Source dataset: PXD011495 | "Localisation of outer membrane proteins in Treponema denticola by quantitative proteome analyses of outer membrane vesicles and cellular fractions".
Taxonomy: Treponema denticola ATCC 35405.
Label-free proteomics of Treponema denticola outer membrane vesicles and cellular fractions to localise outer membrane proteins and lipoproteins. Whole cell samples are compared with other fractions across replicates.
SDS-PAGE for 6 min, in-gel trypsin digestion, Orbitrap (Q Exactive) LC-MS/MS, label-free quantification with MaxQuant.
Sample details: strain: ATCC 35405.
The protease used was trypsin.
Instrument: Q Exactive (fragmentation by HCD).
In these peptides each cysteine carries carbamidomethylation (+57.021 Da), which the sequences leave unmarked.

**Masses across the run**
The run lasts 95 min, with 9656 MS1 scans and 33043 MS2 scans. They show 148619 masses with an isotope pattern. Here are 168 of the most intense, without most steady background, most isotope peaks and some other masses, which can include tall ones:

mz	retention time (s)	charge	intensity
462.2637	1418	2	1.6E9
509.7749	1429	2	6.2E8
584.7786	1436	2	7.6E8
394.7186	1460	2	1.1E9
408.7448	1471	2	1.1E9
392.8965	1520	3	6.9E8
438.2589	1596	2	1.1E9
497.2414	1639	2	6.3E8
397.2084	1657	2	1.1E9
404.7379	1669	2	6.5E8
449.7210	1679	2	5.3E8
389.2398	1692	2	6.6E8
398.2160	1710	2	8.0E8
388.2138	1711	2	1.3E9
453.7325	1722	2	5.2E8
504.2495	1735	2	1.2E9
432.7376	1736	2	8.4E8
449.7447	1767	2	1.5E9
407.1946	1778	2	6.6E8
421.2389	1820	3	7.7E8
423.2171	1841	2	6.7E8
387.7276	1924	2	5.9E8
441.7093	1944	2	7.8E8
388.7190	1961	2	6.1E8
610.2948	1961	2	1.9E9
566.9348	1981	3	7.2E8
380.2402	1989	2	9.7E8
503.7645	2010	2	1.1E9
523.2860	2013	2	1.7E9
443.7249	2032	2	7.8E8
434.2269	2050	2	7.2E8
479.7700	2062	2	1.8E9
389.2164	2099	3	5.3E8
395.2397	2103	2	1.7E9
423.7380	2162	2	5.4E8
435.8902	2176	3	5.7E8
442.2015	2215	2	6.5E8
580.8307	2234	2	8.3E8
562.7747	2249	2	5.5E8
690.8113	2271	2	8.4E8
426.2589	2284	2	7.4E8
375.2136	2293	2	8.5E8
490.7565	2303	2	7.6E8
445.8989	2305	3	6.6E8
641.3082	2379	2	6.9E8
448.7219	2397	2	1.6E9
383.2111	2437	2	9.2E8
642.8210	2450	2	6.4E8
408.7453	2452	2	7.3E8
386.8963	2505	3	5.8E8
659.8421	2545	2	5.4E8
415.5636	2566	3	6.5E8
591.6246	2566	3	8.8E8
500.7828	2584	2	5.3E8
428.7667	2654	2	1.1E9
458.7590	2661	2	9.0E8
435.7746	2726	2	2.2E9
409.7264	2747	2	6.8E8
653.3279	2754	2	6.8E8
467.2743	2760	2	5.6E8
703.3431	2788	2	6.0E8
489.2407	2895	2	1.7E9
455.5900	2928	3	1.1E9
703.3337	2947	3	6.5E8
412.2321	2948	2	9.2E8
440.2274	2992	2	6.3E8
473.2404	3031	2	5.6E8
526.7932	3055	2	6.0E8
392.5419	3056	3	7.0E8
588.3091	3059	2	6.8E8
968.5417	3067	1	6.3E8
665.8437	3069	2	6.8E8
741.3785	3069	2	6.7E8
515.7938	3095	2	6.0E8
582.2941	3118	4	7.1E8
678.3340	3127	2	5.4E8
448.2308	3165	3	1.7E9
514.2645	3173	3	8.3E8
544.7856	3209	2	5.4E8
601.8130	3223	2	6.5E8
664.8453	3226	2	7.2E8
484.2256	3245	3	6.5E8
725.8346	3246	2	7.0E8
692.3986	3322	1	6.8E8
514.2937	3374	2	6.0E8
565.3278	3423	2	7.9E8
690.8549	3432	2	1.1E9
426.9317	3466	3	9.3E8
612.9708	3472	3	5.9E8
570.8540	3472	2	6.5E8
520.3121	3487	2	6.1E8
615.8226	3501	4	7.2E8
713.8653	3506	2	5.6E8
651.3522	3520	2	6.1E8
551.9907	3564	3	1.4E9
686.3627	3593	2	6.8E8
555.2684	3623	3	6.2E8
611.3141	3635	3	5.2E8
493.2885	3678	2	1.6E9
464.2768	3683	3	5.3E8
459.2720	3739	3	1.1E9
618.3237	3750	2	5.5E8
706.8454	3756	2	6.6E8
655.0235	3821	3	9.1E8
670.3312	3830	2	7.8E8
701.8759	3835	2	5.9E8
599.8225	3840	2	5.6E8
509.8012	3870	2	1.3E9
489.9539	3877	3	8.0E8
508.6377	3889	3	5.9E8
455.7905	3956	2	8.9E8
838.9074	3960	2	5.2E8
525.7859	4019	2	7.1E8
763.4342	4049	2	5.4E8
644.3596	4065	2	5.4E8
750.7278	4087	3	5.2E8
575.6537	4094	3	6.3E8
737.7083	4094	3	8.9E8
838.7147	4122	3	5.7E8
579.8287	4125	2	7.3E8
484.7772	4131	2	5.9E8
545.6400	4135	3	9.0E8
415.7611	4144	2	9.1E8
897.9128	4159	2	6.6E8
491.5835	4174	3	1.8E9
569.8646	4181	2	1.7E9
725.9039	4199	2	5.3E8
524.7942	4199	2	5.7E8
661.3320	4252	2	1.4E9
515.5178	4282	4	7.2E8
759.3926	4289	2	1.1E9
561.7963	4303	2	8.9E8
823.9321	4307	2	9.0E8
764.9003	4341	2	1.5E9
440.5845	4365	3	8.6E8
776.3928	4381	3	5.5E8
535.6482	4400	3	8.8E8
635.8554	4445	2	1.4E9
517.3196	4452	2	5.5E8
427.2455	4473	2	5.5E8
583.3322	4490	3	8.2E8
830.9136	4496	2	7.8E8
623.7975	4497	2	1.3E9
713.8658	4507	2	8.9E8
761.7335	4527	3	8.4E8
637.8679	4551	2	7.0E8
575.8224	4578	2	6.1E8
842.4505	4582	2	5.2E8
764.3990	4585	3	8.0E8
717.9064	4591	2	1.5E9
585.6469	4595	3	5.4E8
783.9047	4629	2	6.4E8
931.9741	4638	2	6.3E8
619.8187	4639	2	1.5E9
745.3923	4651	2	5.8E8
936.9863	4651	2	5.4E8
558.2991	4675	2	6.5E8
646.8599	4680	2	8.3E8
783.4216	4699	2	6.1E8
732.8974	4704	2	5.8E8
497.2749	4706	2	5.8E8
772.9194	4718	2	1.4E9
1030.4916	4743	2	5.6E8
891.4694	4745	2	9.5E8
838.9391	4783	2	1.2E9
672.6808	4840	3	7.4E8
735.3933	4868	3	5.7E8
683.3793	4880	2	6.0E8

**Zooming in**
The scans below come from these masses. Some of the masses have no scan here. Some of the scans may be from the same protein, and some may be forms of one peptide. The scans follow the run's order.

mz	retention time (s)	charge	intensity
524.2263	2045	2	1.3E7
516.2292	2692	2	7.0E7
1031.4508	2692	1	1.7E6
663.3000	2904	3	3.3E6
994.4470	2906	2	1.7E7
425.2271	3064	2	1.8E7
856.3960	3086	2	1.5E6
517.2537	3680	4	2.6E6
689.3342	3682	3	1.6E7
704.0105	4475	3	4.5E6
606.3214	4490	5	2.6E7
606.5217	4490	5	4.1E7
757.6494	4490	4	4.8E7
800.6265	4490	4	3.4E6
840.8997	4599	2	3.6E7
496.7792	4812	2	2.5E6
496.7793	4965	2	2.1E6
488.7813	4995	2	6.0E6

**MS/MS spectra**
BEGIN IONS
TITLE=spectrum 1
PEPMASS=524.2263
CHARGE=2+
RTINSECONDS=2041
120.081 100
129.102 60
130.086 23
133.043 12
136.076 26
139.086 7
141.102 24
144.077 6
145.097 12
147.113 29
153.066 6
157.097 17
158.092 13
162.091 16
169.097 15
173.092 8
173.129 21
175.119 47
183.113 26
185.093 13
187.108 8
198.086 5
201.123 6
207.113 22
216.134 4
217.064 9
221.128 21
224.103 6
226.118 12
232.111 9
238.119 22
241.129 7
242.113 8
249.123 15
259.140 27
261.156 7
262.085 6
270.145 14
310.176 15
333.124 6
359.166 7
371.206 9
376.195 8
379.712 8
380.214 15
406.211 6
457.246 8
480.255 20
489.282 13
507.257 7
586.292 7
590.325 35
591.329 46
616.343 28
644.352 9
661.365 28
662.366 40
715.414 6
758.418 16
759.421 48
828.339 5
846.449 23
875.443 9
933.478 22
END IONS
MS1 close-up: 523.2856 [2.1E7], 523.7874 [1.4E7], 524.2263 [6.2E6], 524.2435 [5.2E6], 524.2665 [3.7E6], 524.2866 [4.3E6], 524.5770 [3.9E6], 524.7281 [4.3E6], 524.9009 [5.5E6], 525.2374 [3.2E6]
First choice: M(ox)NAEEFYK
Conf.: near certain, 99%
Interpreted peaks: 120.081 (F immonium), 129.102 (y1-H2O), 130.086 (y1-NH3), 136.076 (Y immonium), 147.113 (y1), 198.086 (b2-CH4SO), 262.085 (b2), 310.176 (y2), 333.124 (b3), 457.246 (y3), 586.292 (y4)
Another precursor seems to contribute: LSSPATLNSR (2+, m/z 523.29): 175.119 (y1), 201.123 (b2), 376.195 (y3), 489.282 (y4), 590.325 (y5), 661.365 (y6), 758.418 (y7)

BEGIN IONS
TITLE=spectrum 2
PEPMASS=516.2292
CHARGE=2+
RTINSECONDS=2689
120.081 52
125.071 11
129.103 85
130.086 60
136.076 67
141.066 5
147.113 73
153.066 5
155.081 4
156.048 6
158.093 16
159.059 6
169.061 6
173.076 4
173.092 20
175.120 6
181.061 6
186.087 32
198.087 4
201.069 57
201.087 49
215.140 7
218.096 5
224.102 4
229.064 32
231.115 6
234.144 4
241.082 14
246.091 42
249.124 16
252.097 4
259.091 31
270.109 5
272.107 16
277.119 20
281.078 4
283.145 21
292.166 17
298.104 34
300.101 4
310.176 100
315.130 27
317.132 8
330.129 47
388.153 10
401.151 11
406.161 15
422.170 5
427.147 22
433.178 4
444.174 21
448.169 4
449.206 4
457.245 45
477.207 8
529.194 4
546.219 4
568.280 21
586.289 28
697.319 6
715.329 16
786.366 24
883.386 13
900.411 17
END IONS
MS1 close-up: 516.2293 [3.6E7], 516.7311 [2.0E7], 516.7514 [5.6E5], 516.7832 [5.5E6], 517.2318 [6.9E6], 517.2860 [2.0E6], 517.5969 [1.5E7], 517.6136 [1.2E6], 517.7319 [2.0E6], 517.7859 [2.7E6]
Relative to scan 1, this peptide measures about 15.99 Da lighter. Recurring here: that scan's y1, y2, y3 and y4. Shifted by that mass: that scan's b2 to 246.091, b3 to 317.132.
First choice: MNAEEFYK
Conf.: near certain, 99%
Interpreted peaks: 120.081 (F immonium), 129.103 (y1-H2O), 130.086 (y1-NH3), 136.076 (Y immonium), 147.113 (y1), 158.093 (int(NA-CO)), 173.092 (int(AE-CO)), 186.087 (int(NA)), 201.087 (int(AE)), 218.096 (a2), 229.064 (b2-NH3), 241.082 (int(EE-H2O)), 246.091 (b2), 249.124 (int(EF-CO)), 259.091 (int(EE)), 277.119 (int(EF)), 292.166 (y2-H2O), 300.101 (b3-NH3), 310.176 (y2), 315.130 (int(NAE)), 317.132 (b3), 330.129 (int(AEE)), 388.153 (int(EEF-H2O)), 406.161 (int(EEF)), 444.174 (int(NAEE)), 457.245 (y3), 568.280 (y4-H2O), 586.289 (y4), 697.319 (y5-H2O), 715.329 (y5), 786.366 (y6), 883.386 (y7-NH3), 900.411 (y7)

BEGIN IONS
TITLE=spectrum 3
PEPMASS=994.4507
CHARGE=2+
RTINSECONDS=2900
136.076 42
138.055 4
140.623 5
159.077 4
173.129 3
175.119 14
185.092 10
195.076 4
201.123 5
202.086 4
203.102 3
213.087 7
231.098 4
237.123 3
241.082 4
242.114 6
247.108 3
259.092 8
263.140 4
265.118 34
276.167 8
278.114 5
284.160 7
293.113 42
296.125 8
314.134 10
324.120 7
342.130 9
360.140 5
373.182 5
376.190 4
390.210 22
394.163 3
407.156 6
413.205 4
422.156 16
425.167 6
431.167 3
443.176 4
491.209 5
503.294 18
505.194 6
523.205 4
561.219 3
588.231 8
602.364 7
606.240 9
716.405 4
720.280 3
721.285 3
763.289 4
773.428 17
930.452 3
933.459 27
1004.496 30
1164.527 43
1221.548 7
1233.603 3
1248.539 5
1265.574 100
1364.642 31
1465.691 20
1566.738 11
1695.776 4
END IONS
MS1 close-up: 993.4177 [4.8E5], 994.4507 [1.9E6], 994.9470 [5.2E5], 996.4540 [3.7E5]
First choice: YEETTVTCACGNVINTR
Conf.: near certain, 99%
Interpreted peaks: 136.076 (Y immonium), 173.129 (int(TV-CO)), 175.119 (y1), 185.092 (int(TT-H2O)), 201.123 (int(TV)), 203.102 (int(TT)), 213.087 (int(ET-H2O)), 231.098 (int(ET)), 241.082 (int(EE-H2O)), 259.092 (int(EE)), 265.118 (a2), 276.167 (y2), 293.113 (b2), 342.130 (int(EET-H2O)), 360.140 (int(EET)), 373.182 (y3-NH3), 390.210 (y3), 394.163 (a3), 422.156 (b3), 503.294 (y4), 505.194 (b4-H2O), 523.205 (b4), 602.364 (y5), 606.240 (b5-H2O), 716.405 (y6), 773.428 (y7), 933.459 (y8), 1004.496 (y9), 1164.527 (y10), 1248.539 (y11-NH3), 1265.574 (y11), 1364.642 (y12), 1465.691 (y13), 1566.738 (y14), 1695.776 (y15)

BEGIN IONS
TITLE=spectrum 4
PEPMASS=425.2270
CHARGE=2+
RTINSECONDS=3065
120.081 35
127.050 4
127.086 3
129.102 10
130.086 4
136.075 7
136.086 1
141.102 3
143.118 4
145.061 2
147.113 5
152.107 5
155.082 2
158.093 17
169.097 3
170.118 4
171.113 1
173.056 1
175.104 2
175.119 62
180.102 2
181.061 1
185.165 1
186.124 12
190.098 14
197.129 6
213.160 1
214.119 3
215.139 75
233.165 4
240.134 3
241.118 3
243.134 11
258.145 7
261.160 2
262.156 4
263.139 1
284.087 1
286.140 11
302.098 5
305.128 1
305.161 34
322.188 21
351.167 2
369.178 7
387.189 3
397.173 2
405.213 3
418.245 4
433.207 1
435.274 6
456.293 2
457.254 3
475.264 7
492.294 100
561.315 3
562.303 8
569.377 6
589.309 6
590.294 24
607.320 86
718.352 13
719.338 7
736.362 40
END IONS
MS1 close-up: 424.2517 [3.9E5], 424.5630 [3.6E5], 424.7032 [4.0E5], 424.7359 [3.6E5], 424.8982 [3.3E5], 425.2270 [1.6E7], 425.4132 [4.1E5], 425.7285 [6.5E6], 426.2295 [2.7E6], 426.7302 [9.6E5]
First choice: none found

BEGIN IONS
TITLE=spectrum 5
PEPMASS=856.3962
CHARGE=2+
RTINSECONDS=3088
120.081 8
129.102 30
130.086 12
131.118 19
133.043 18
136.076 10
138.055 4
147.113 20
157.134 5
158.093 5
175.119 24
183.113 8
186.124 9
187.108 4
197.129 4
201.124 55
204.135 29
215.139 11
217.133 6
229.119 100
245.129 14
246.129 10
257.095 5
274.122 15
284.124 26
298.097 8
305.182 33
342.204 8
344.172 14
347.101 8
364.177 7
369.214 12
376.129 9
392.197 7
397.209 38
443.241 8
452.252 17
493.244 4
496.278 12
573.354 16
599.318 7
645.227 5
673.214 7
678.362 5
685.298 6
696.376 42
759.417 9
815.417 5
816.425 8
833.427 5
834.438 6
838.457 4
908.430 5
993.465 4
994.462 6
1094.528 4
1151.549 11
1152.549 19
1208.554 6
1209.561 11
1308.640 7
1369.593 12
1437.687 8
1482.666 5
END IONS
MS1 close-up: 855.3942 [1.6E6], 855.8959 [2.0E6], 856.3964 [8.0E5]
First choice: VEICSQCHPFFTGK picked at isotope +2
Conf.: near certain, 99%
Interpreted peaks: 120.081 (F immonium), 129.102 (y1-H2O), 130.086 (y1-NH3), 133.043 (C(cam) immonium), 147.113 (y1), 186.124 (y2-H2O), 187.108 (y2-NH3), 201.124 (a2), 204.135 (y2), 217.133 (int(PF-CO)), 229.119 (b2), 245.129 (int(PF)), 246.129 (int(IC-CO)), 274.122 (int(IC)), 298.097 (int(CH)), 305.182 (y3), 342.204 (b3), 376.129 (int(CSQ)), 392.197 (int(PFF)), 452.252 (y4), 493.244 (int(PFFT)), 599.318 (y5), 678.362 (y6-H2O), 696.376 (y6), 815.417 (y7-H2O), 816.425 (y7-H2O isotope), 833.427 (y7), 834.438 (y7 isotope), 993.465 (y8), 994.462 (y8 isotope), 1208.554 (y10), 1209.561 (y10 isotope)

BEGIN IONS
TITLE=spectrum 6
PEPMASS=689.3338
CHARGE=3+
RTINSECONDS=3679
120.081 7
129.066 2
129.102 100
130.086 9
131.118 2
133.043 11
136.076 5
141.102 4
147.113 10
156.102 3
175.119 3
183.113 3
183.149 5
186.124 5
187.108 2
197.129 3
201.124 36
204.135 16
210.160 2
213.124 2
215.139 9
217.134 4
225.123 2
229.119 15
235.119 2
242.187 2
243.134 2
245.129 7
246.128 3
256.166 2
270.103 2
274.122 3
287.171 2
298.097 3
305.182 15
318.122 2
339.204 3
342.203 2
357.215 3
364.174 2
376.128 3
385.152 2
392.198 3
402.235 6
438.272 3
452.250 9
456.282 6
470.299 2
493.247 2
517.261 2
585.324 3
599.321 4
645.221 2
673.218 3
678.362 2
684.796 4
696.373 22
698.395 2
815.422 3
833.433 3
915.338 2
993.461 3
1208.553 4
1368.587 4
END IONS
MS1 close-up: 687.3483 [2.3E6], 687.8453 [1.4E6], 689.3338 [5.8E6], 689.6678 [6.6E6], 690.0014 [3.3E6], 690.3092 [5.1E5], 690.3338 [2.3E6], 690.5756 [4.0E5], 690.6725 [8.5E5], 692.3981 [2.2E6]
First choice: DIKVEICSQCHPFFTGK
Conf.: near certain, 99%
Interpreted peaks: 120.081 (F immonium), 129.102 (y1-H2O), 130.086 (y1-NH3), 133.043 (C(cam) immonium), 147.113 (y1), 186.124 (y2-H2O), 187.108 (y2-NH3), 201.124 (a2), 204.135 (y2), 215.139 (int(EI-CO)), 217.134 (int(PF-CO)), 225.123 (int(EI-H2O)), 229.119 (b2), 235.119 (int(HP)), 242.187 (int(IK)), 243.134 (int(EI)), 245.129 (int(PF)), 246.128 (int(IC-CO)), 270.103 (int(CH-CO)), 274.122 (int(IC)), 287.171 (y3-H2O), 298.097 (int(CH)), 305.182 (y3), 339.204 (b3-H2O), 342.203 (int(VEI)), 357.215 (b3), 376.128 (int(CSQ)), 392.198 (int(PFF)), 438.272 (b4-H2O), 452.250 (y4), 456.282 (b4), 470.299 (int(IKVE)), 493.247 (int(PFFT)), 585.324 (b5), 599.321 (y5), 678.362 (y6-H2O), 684.796 (y11++), 696.373 (y6), 815.422 (y7-H2O), 833.433 (y7), 993.461 (y8), 1208.553 (y10), 1368.587 (y11)

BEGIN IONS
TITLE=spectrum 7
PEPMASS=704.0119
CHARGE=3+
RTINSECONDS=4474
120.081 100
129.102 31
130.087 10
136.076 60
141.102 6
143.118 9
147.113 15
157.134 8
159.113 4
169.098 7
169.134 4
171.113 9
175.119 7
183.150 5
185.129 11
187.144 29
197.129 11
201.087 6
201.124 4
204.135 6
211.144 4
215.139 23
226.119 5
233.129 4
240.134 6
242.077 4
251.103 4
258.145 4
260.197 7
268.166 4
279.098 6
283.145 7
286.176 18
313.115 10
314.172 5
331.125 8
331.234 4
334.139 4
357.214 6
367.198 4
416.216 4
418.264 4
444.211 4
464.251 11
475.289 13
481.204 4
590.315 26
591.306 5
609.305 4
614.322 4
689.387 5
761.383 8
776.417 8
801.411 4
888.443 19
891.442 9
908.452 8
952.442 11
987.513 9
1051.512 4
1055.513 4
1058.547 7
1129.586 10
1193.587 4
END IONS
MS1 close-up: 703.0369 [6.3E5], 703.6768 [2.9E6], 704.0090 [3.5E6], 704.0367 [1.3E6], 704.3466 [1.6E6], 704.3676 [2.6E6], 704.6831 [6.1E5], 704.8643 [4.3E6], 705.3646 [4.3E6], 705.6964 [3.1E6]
First choice: VAEKADFFFYDSVN(deam)GSAIK picked at isotope +1
Conf.: very likely, 90%
Interpreted peaks: 120.081 (F immonium), 129.102 (y1-H2O), 130.087 (y1-NH3), 136.076 (Y immonium), 143.118 (a2), 147.113 (y1), 157.134 (int(AI-CO)), 171.113 (b2), 185.129 (int(AI)), 201.087 (int(AE)), 201.124 (y4-NH3++), 240.134 (int(EK-H2O)), 251.103 (int(YD-CO)), 258.145 (int(EK)), 260.197 (y2), 279.098 (int(YD)), 331.125 (int(N(deam)GSA)), 331.234 (y3), 334.139 (int(ADF)), 418.264 (y4), 444.211 (int(EKAD)), 475.289 (y5), 590.315 (y6), 689.387 (y7), 761.383 (b7), 776.417 (y8), 891.442 (y9), 908.452 (b8), 1055.513 (b9)

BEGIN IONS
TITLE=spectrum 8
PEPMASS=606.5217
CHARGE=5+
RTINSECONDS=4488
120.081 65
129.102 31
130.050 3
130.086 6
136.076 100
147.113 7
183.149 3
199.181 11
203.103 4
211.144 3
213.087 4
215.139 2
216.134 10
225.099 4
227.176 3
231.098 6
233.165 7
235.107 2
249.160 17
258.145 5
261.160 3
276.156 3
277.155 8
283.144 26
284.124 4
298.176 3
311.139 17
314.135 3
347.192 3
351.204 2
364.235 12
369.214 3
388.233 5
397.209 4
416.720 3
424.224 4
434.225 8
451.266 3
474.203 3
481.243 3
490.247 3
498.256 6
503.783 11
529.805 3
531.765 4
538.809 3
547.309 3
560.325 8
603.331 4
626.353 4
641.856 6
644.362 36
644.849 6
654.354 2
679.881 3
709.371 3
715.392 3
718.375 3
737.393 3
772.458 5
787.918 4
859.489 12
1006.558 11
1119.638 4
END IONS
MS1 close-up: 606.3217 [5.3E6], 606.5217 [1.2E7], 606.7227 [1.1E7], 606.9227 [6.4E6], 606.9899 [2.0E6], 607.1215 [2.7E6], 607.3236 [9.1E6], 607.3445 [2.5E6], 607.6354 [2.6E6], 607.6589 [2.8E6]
First choice: IIHSKPGELTETEYFYLFSKPLSAEK picked at isotope +1
Conf.: near certain, 99%
Interpreted peaks: 120.081 (F immonium), 129.102 (y1-H2O), 130.086 (y1-NH3), 136.076 (Y immonium), 147.113 (y1), 183.149 (int(PL-CO)), 199.181 (a2), 203.103 (int(TE-CO)), 211.144 (int(PL)), 213.087 (int(TE-H2O)), 215.139 (int(LT)), 216.134 (int(SK)), 225.099 (int(HS)), 227.176 (b2), 231.098 (int(TE)), 233.165 (int(LF-CO)), 235.107 (int(FS)), 249.160 (int(YL-CO)), 258.145 (y2-H2O), 261.160 (int(LF)), 276.156 (y2), 277.155 (int(YL)), 283.144 (int(YF-CO)), 284.124 (int(PGE)), 298.176 (int(PLS)), 311.139 (int(YF)), 347.192 (y3), 364.235 (b3), 369.214 (int(PLSA)), 397.209 (int(PGEL)), 424.224 (int(FYL)), 434.225 (y4), 451.266 (b4), 474.203 (int(YFY)), 498.256 (int(PGELT)), 503.783 (y9++), 529.805 (b10-H2O++), 538.809 (b10++), 547.309 (y5), 560.325 (y10++), 603.331 (b11++), 626.353 (y6-H2O), 641.856 (y11++), 644.362 (y6), 644.849 (b12-H2O++), 709.371 (b13-H2O++), 715.392 (y12++), 718.375 (b13++), 772.458 (y7), 787.918 (y13-H2O++), 859.489 (y8), 1006.558 (y9), 1119.638 (y10)

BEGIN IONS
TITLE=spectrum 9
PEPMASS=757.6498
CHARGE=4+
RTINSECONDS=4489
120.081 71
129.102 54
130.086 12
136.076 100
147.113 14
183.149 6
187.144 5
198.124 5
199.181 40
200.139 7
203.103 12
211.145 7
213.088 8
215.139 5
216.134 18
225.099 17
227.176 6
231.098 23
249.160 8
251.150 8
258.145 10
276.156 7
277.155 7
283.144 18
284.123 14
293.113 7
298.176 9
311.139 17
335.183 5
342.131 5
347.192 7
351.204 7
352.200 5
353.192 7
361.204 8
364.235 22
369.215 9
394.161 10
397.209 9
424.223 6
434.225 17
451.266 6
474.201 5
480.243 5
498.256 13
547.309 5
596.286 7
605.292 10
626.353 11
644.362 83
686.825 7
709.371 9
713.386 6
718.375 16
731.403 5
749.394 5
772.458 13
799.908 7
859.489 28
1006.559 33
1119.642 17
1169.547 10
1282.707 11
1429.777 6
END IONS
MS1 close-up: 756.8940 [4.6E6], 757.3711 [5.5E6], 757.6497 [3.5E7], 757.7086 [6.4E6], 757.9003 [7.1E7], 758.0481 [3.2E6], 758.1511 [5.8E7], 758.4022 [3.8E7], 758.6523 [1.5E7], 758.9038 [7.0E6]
First choice: IIHSKPGELTETEYFYLFSKPLSAEK
Conf.: near certain, 99%
Interpreted peaks: 120.081 (F immonium), 129.102 (y1-H2O), 130.086 (y1-NH3), 136.076 (Y immonium), 147.113 (y1), 183.149 (int(PL-CO)), 187.144 (int(LT-CO)), 198.124 (int(SK-H2O)), 199.181 (a2), 203.103 (int(TE-CO)), 211.145 (int(PL)), 213.088 (int(TE-H2O)), 215.139 (int(LT)), 216.134 (int(SK)), 225.099 (int(HS)), 227.176 (b2), 231.098 (int(TE)), 249.160 (int(YL-CO)), 251.150 (int(IH)), 258.145 (y2-H2O), 276.156 (y2), 277.155 (int(YL)), 283.144 (int(YF-CO)), 284.123 (int(PGE)), 293.113 (int(EY)), 298.176 (int(PLS)), 311.139 (int(YF)), 335.183 (int(HSK-H2O)), 347.192 (y3), 353.192 (int(HSK)), 364.235 (b3), 369.215 (int(PLSA)), 394.161 (int(TEY)), 397.209 (int(PGEL)), 424.223 (int(FYL)), 434.225 (y4), 451.266 (b4), 474.201 (int(YFY)), 498.256 (int(PGELT)), 547.309 (y5), 626.353 (y6-H2O), 644.362 (y6), 709.371 (b13-H2O++), 718.375 (b13++), 772.458 (y7), 799.908 (b14++), 859.489 (y8), 1006.559 (y9), 1119.642 (y10), 1282.707 (y11), 1429.777 (y12)

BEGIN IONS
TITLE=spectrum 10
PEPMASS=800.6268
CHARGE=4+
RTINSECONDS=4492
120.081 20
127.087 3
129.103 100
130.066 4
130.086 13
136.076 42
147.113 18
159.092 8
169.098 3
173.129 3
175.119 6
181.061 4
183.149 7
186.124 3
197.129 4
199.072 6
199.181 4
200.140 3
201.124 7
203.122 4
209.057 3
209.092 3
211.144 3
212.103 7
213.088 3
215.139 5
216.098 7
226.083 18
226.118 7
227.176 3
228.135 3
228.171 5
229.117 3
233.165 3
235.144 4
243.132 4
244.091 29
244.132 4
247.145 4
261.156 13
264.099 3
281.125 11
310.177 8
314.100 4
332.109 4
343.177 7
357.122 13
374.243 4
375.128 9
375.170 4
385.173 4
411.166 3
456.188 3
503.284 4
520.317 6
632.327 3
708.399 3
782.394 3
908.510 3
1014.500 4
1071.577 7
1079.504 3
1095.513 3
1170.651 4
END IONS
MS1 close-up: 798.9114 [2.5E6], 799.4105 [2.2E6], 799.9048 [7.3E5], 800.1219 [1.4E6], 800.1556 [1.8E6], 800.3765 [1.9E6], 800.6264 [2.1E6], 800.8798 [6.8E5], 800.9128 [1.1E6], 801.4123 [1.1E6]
First choice: ENMVWGVKPNYYQSADHVADM(ox)IEELNK picked at isotope +3
Conf.: very likely, 85%
Interpreted peaks: 129.103 (y1-H2O), 130.086 (y1-NH3), 136.076 (Y immonium), 147.113 (y1), 159.092 (W immonium), 216.098 (a2), 226.083 (b2-H2O), 244.091 (b2), 244.132 (y2-NH3), 261.156 (y2), 343.177 (int(VWG)), 357.122 (b3-H2O), 374.243 (y3), 375.170 (int(PNY)), 411.166 (int(SADH)), 456.188 (b4-H2O), 503.284 (y4), 632.327 (y5), 1095.513 (b19++)

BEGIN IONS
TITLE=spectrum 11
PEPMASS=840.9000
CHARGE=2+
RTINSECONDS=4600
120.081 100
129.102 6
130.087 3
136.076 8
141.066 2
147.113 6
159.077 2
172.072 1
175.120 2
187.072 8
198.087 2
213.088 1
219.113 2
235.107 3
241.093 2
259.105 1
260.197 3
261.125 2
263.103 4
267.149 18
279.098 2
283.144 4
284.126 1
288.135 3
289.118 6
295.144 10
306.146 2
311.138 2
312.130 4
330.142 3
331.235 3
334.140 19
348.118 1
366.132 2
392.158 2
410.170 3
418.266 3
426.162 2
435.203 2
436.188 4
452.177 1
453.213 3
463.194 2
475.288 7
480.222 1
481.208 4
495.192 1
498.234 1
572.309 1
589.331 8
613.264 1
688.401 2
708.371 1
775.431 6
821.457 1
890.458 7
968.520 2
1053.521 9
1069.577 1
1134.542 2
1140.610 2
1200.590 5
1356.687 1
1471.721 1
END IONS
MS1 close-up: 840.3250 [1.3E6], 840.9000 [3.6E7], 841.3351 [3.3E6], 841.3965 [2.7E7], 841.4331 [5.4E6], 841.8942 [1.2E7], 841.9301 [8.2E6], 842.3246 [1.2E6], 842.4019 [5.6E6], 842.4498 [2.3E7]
First choice: ADFFFYDSVNGSAIK
Conf.: near certain, 99%
Interpreted peaks: 120.081 (F immonium), 129.102 (y1-H2O), 130.087 (y1-NH3), 136.076 (Y immonium), 147.113 (y1), 159.077 (a2), 172.072 (int(NG)), 187.072 (b2), 235.107 (int(DF-CO)), 241.093 (int(NGS-H2O)), 259.105 (int(NGS)), 260.197 (y2), 263.103 (int(DF)), 267.149 (int(FF-CO)), 279.098 (int(YD)), 283.144 (int(FY-CO)), 295.144 (int(FF)), 306.146 (a3), 311.138 (int(FY)), 330.142 (int(NGSA)), 331.235 (y3), 334.140 (b3), 348.118 (int(YDS-H2O)), 366.132 (int(YDS)), 410.170 (int(DFF)), 418.266 (y4), 453.213 (a4), 463.194 (b4-H2O), 475.288 (y5), 481.208 (b4), 572.309 (y6-NH3), 589.331 (y6), 688.401 (y7), 775.431 (y8), 890.458 (y9), 1053.521 (y10), 1200.590 (y11)

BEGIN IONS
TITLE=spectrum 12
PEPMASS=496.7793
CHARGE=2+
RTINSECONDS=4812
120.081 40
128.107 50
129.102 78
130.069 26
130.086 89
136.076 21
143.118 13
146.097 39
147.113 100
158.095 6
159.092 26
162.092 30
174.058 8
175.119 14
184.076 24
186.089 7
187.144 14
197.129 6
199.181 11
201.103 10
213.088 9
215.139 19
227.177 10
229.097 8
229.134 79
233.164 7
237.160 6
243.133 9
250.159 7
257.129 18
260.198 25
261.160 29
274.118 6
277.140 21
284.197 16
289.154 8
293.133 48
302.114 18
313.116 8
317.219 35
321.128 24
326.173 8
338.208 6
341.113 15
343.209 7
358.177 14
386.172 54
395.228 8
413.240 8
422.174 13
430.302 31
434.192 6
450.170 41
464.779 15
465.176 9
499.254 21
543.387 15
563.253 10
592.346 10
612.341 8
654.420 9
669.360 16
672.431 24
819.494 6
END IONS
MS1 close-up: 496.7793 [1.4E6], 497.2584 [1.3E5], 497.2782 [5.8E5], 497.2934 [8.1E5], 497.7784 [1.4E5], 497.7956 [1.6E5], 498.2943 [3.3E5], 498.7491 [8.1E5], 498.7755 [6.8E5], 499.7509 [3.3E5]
First choice: (ac)-MFEILGIK
Conf.: very likely, 90%
Interpreted peaks: 120.081 (F immonium), 129.102 (y1-H2O), 130.086 (y1-NH3), 147.113 (y1), 174.058 (b1), 260.198 (y2), 284.197 (int(ILG)), 293.133 (a2), 317.219 (y3), 321.128 (b2), 413.240 (int(EILG)), 422.174 (a3), 430.302 (y4), 450.170 (b3), 543.387 (y5), 563.253 (b4), 654.420 (y6-H2O), 672.431 (y6), 819.494 (y7)

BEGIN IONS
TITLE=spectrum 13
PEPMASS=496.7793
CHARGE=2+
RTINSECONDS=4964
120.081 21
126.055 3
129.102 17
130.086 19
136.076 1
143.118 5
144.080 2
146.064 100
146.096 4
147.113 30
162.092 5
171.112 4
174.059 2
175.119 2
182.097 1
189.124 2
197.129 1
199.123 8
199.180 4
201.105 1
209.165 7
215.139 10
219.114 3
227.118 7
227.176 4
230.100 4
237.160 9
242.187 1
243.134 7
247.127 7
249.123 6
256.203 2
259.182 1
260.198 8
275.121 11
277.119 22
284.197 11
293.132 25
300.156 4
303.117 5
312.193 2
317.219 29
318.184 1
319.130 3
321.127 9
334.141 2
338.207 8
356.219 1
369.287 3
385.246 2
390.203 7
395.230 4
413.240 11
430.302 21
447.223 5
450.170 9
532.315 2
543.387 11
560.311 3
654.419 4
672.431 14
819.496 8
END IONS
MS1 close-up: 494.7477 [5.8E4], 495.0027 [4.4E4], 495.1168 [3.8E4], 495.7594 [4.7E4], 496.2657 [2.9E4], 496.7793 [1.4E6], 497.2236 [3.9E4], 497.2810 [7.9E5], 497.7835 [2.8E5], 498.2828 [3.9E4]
The same precursor as scan 12, but 3 min later. The peaks in common include that scan's b3, y1, y2, y3, y4, y5, y6 and y7.
First choice: (ac)-MFEILGIK
Conf.: very likely, 85%
Interpreted peaks: 120.081 (F immonium), 129.102 (y1-H2O), 130.086 (y1-NH3), 143.118 (int(LG-CO)), 146.064 (a1), 147.113 (y1), 171.112 (int(LG)), 174.059 (b1), 199.180 (int(IL-CO)), 215.139 (int(EI-CO)), 227.176 (int(IL)), 242.187 (y2-H2O), 243.134 (int(EI)), 249.123 (int(FE-CO)), 260.198 (y2), 277.119 (int(FE)), 284.197 (int(ILG)), 293.132 (a2), 303.117 (b2-H2O), 317.219 (y3), 321.127 (b2), 338.207 (int(EIL-H2O)), 356.219 (int(EIL)), 390.203 (int(FEI)), 413.240 (int(EILG)), 430.302 (y4), 450.170 (b3), 543.387 (y5), 654.419 (y6-H2O), 672.431 (y6), 819.496 (y7)

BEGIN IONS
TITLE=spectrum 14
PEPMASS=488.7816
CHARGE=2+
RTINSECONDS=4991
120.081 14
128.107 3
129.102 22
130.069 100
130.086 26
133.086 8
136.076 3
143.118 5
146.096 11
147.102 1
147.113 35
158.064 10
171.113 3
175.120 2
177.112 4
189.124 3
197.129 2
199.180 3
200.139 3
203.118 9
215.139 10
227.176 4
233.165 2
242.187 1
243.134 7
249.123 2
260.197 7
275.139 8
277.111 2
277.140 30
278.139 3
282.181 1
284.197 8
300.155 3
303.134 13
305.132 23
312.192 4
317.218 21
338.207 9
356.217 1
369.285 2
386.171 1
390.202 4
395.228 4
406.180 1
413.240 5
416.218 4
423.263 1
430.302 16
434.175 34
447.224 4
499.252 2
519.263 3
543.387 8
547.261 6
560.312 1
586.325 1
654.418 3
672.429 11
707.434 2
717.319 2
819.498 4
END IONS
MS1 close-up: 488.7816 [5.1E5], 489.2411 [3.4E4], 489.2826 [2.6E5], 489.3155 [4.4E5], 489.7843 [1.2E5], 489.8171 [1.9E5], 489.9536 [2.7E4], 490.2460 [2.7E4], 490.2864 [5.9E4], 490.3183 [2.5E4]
Against scan 12, this peptide measures about 16.00 Da lighter. Shared peaks include scan 12's y1, y2, y3, y4, y5, y6 and y7. Shifted by that mass: scan 12's b1 to 158.064, b2 to 305.132, b3 to 434.175, b4 to 547.261.
First choice: (+26)-MFEILGIK
Conf.: very likely, 90%
Interpreted peaks: 120.081 (F immonium), 129.102 (y1-H2O), 130.069 (a1), 130.086 (y1-NH3), 143.118 (int(LG-CO)), 147.113 (y1), 158.064 (b1), 171.113 (int(LG)), 199.180 (int(IL-CO)), 215.139 (int(EI-CO)), 227.176 (int(IL)), 242.187 (y2-H2O), 243.134 (int(EI)), 260.197 (y2), 277.140 (a2), 284.197 (int(ILG)), 305.132 (b2), 317.218 (y3), 338.207 (int(EIL-H2O)), 356.217 (int(EIL)), 390.202 (int(FEI)), 406.180 (a3), 413.240 (int(EILG)), 430.302 (y4), 434.175 (b3), 519.263 (a4), 543.387 (y5), 547.261 (b4), 654.418 (y6-H2O), 672.429 (y6), 819.498 (y7)

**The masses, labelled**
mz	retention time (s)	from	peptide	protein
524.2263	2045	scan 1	M(ox)NAEEFYK	Iron compound ABC transporter, periplasmic iron compound-binding protein, putative (Q73PP9)
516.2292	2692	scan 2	MNAEEFYK	Iron compound ABC transporter, periplasmic iron compound-binding protein, putative (Q73PP9)
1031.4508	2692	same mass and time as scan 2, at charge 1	MNAEEFYK	Iron compound ABC transporter, periplasmic iron compound-binding protein, putative (Q73PP9)
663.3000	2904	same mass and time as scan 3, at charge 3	YEETTVTCACGNVINTR	rpmE
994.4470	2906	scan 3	YEETTVTCACGNVINTR	rpmE
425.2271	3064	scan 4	unknown	-
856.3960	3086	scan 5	VEICSQCHPFFTGK picked at isotope +2	rpmE
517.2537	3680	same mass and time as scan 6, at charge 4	DIKVEICSQCHPFFTGK	rpmE
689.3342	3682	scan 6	DIKVEICSQCHPFFTGK	rpmE
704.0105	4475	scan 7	VAEKADFFFYDSVN(deam)GSAIK picked at isotope +1	Iron compound ABC transporter, periplasmic iron compound-binding protein, putative (Q73PP9)
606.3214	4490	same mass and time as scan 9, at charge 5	IIHSKPGELTETEYFYLFSKPLSAEK	Iron compound ABC transporter, periplasmic iron compound-binding protein, putative (Q73PP9)
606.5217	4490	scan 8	IIHSKPGELTETEYFYLFSKPLSAEK picked at isotope +1	Iron compound ABC transporter, periplasmic iron compound-binding protein, putative (Q73PP9)
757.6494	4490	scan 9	IIHSKPGELTETEYFYLFSKPLSAEK	Iron compound ABC transporter, periplasmic iron compound-binding protein, putative (Q73PP9)
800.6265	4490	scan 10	ENMVWGVKPNYYQSADHVADM(ox)IEELNK picked at isotope +3	Iron compound ABC transporter, periplasmic iron compound-binding protein, putative (Q73PP9)
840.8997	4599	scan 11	ADFFFYDSVNGSAIK	Iron compound ABC transporter, periplasmic iron compound-binding protein, putative (Q73PP9)
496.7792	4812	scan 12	(ac)-MFEILGIK	Iron compound ABC transporter, periplasmic iron compound-binding protein, putative (Q73PP9)
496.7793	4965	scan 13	(ac)-MFEILGIK	Iron compound ABC transporter, periplasmic iron compound-binding protein, putative (Q73PP9)
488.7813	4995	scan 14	(+26)-MFEILGIK	Iron compound ABC transporter, periplasmic iron compound-binding protein, putative (Q73PP9)

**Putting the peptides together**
- Scans 1, 2, 7, 8, 9, 10, 11, 12, 13 and 14: 6 peptides of Iron compound ABC transporter, periplasmic iron compound-binding protein, putative (TDE_0748, Q73PP9). These scans cover residues 263-270, 286-312 and 332-384 of its 385 residues.
- Scans 3, 5 and 6: 3 peptides of Large ribosomal subunit protein bL31 (rpmE, Q73MK4). These scans cover residues 9-25 and 30-46 of its 67 residues.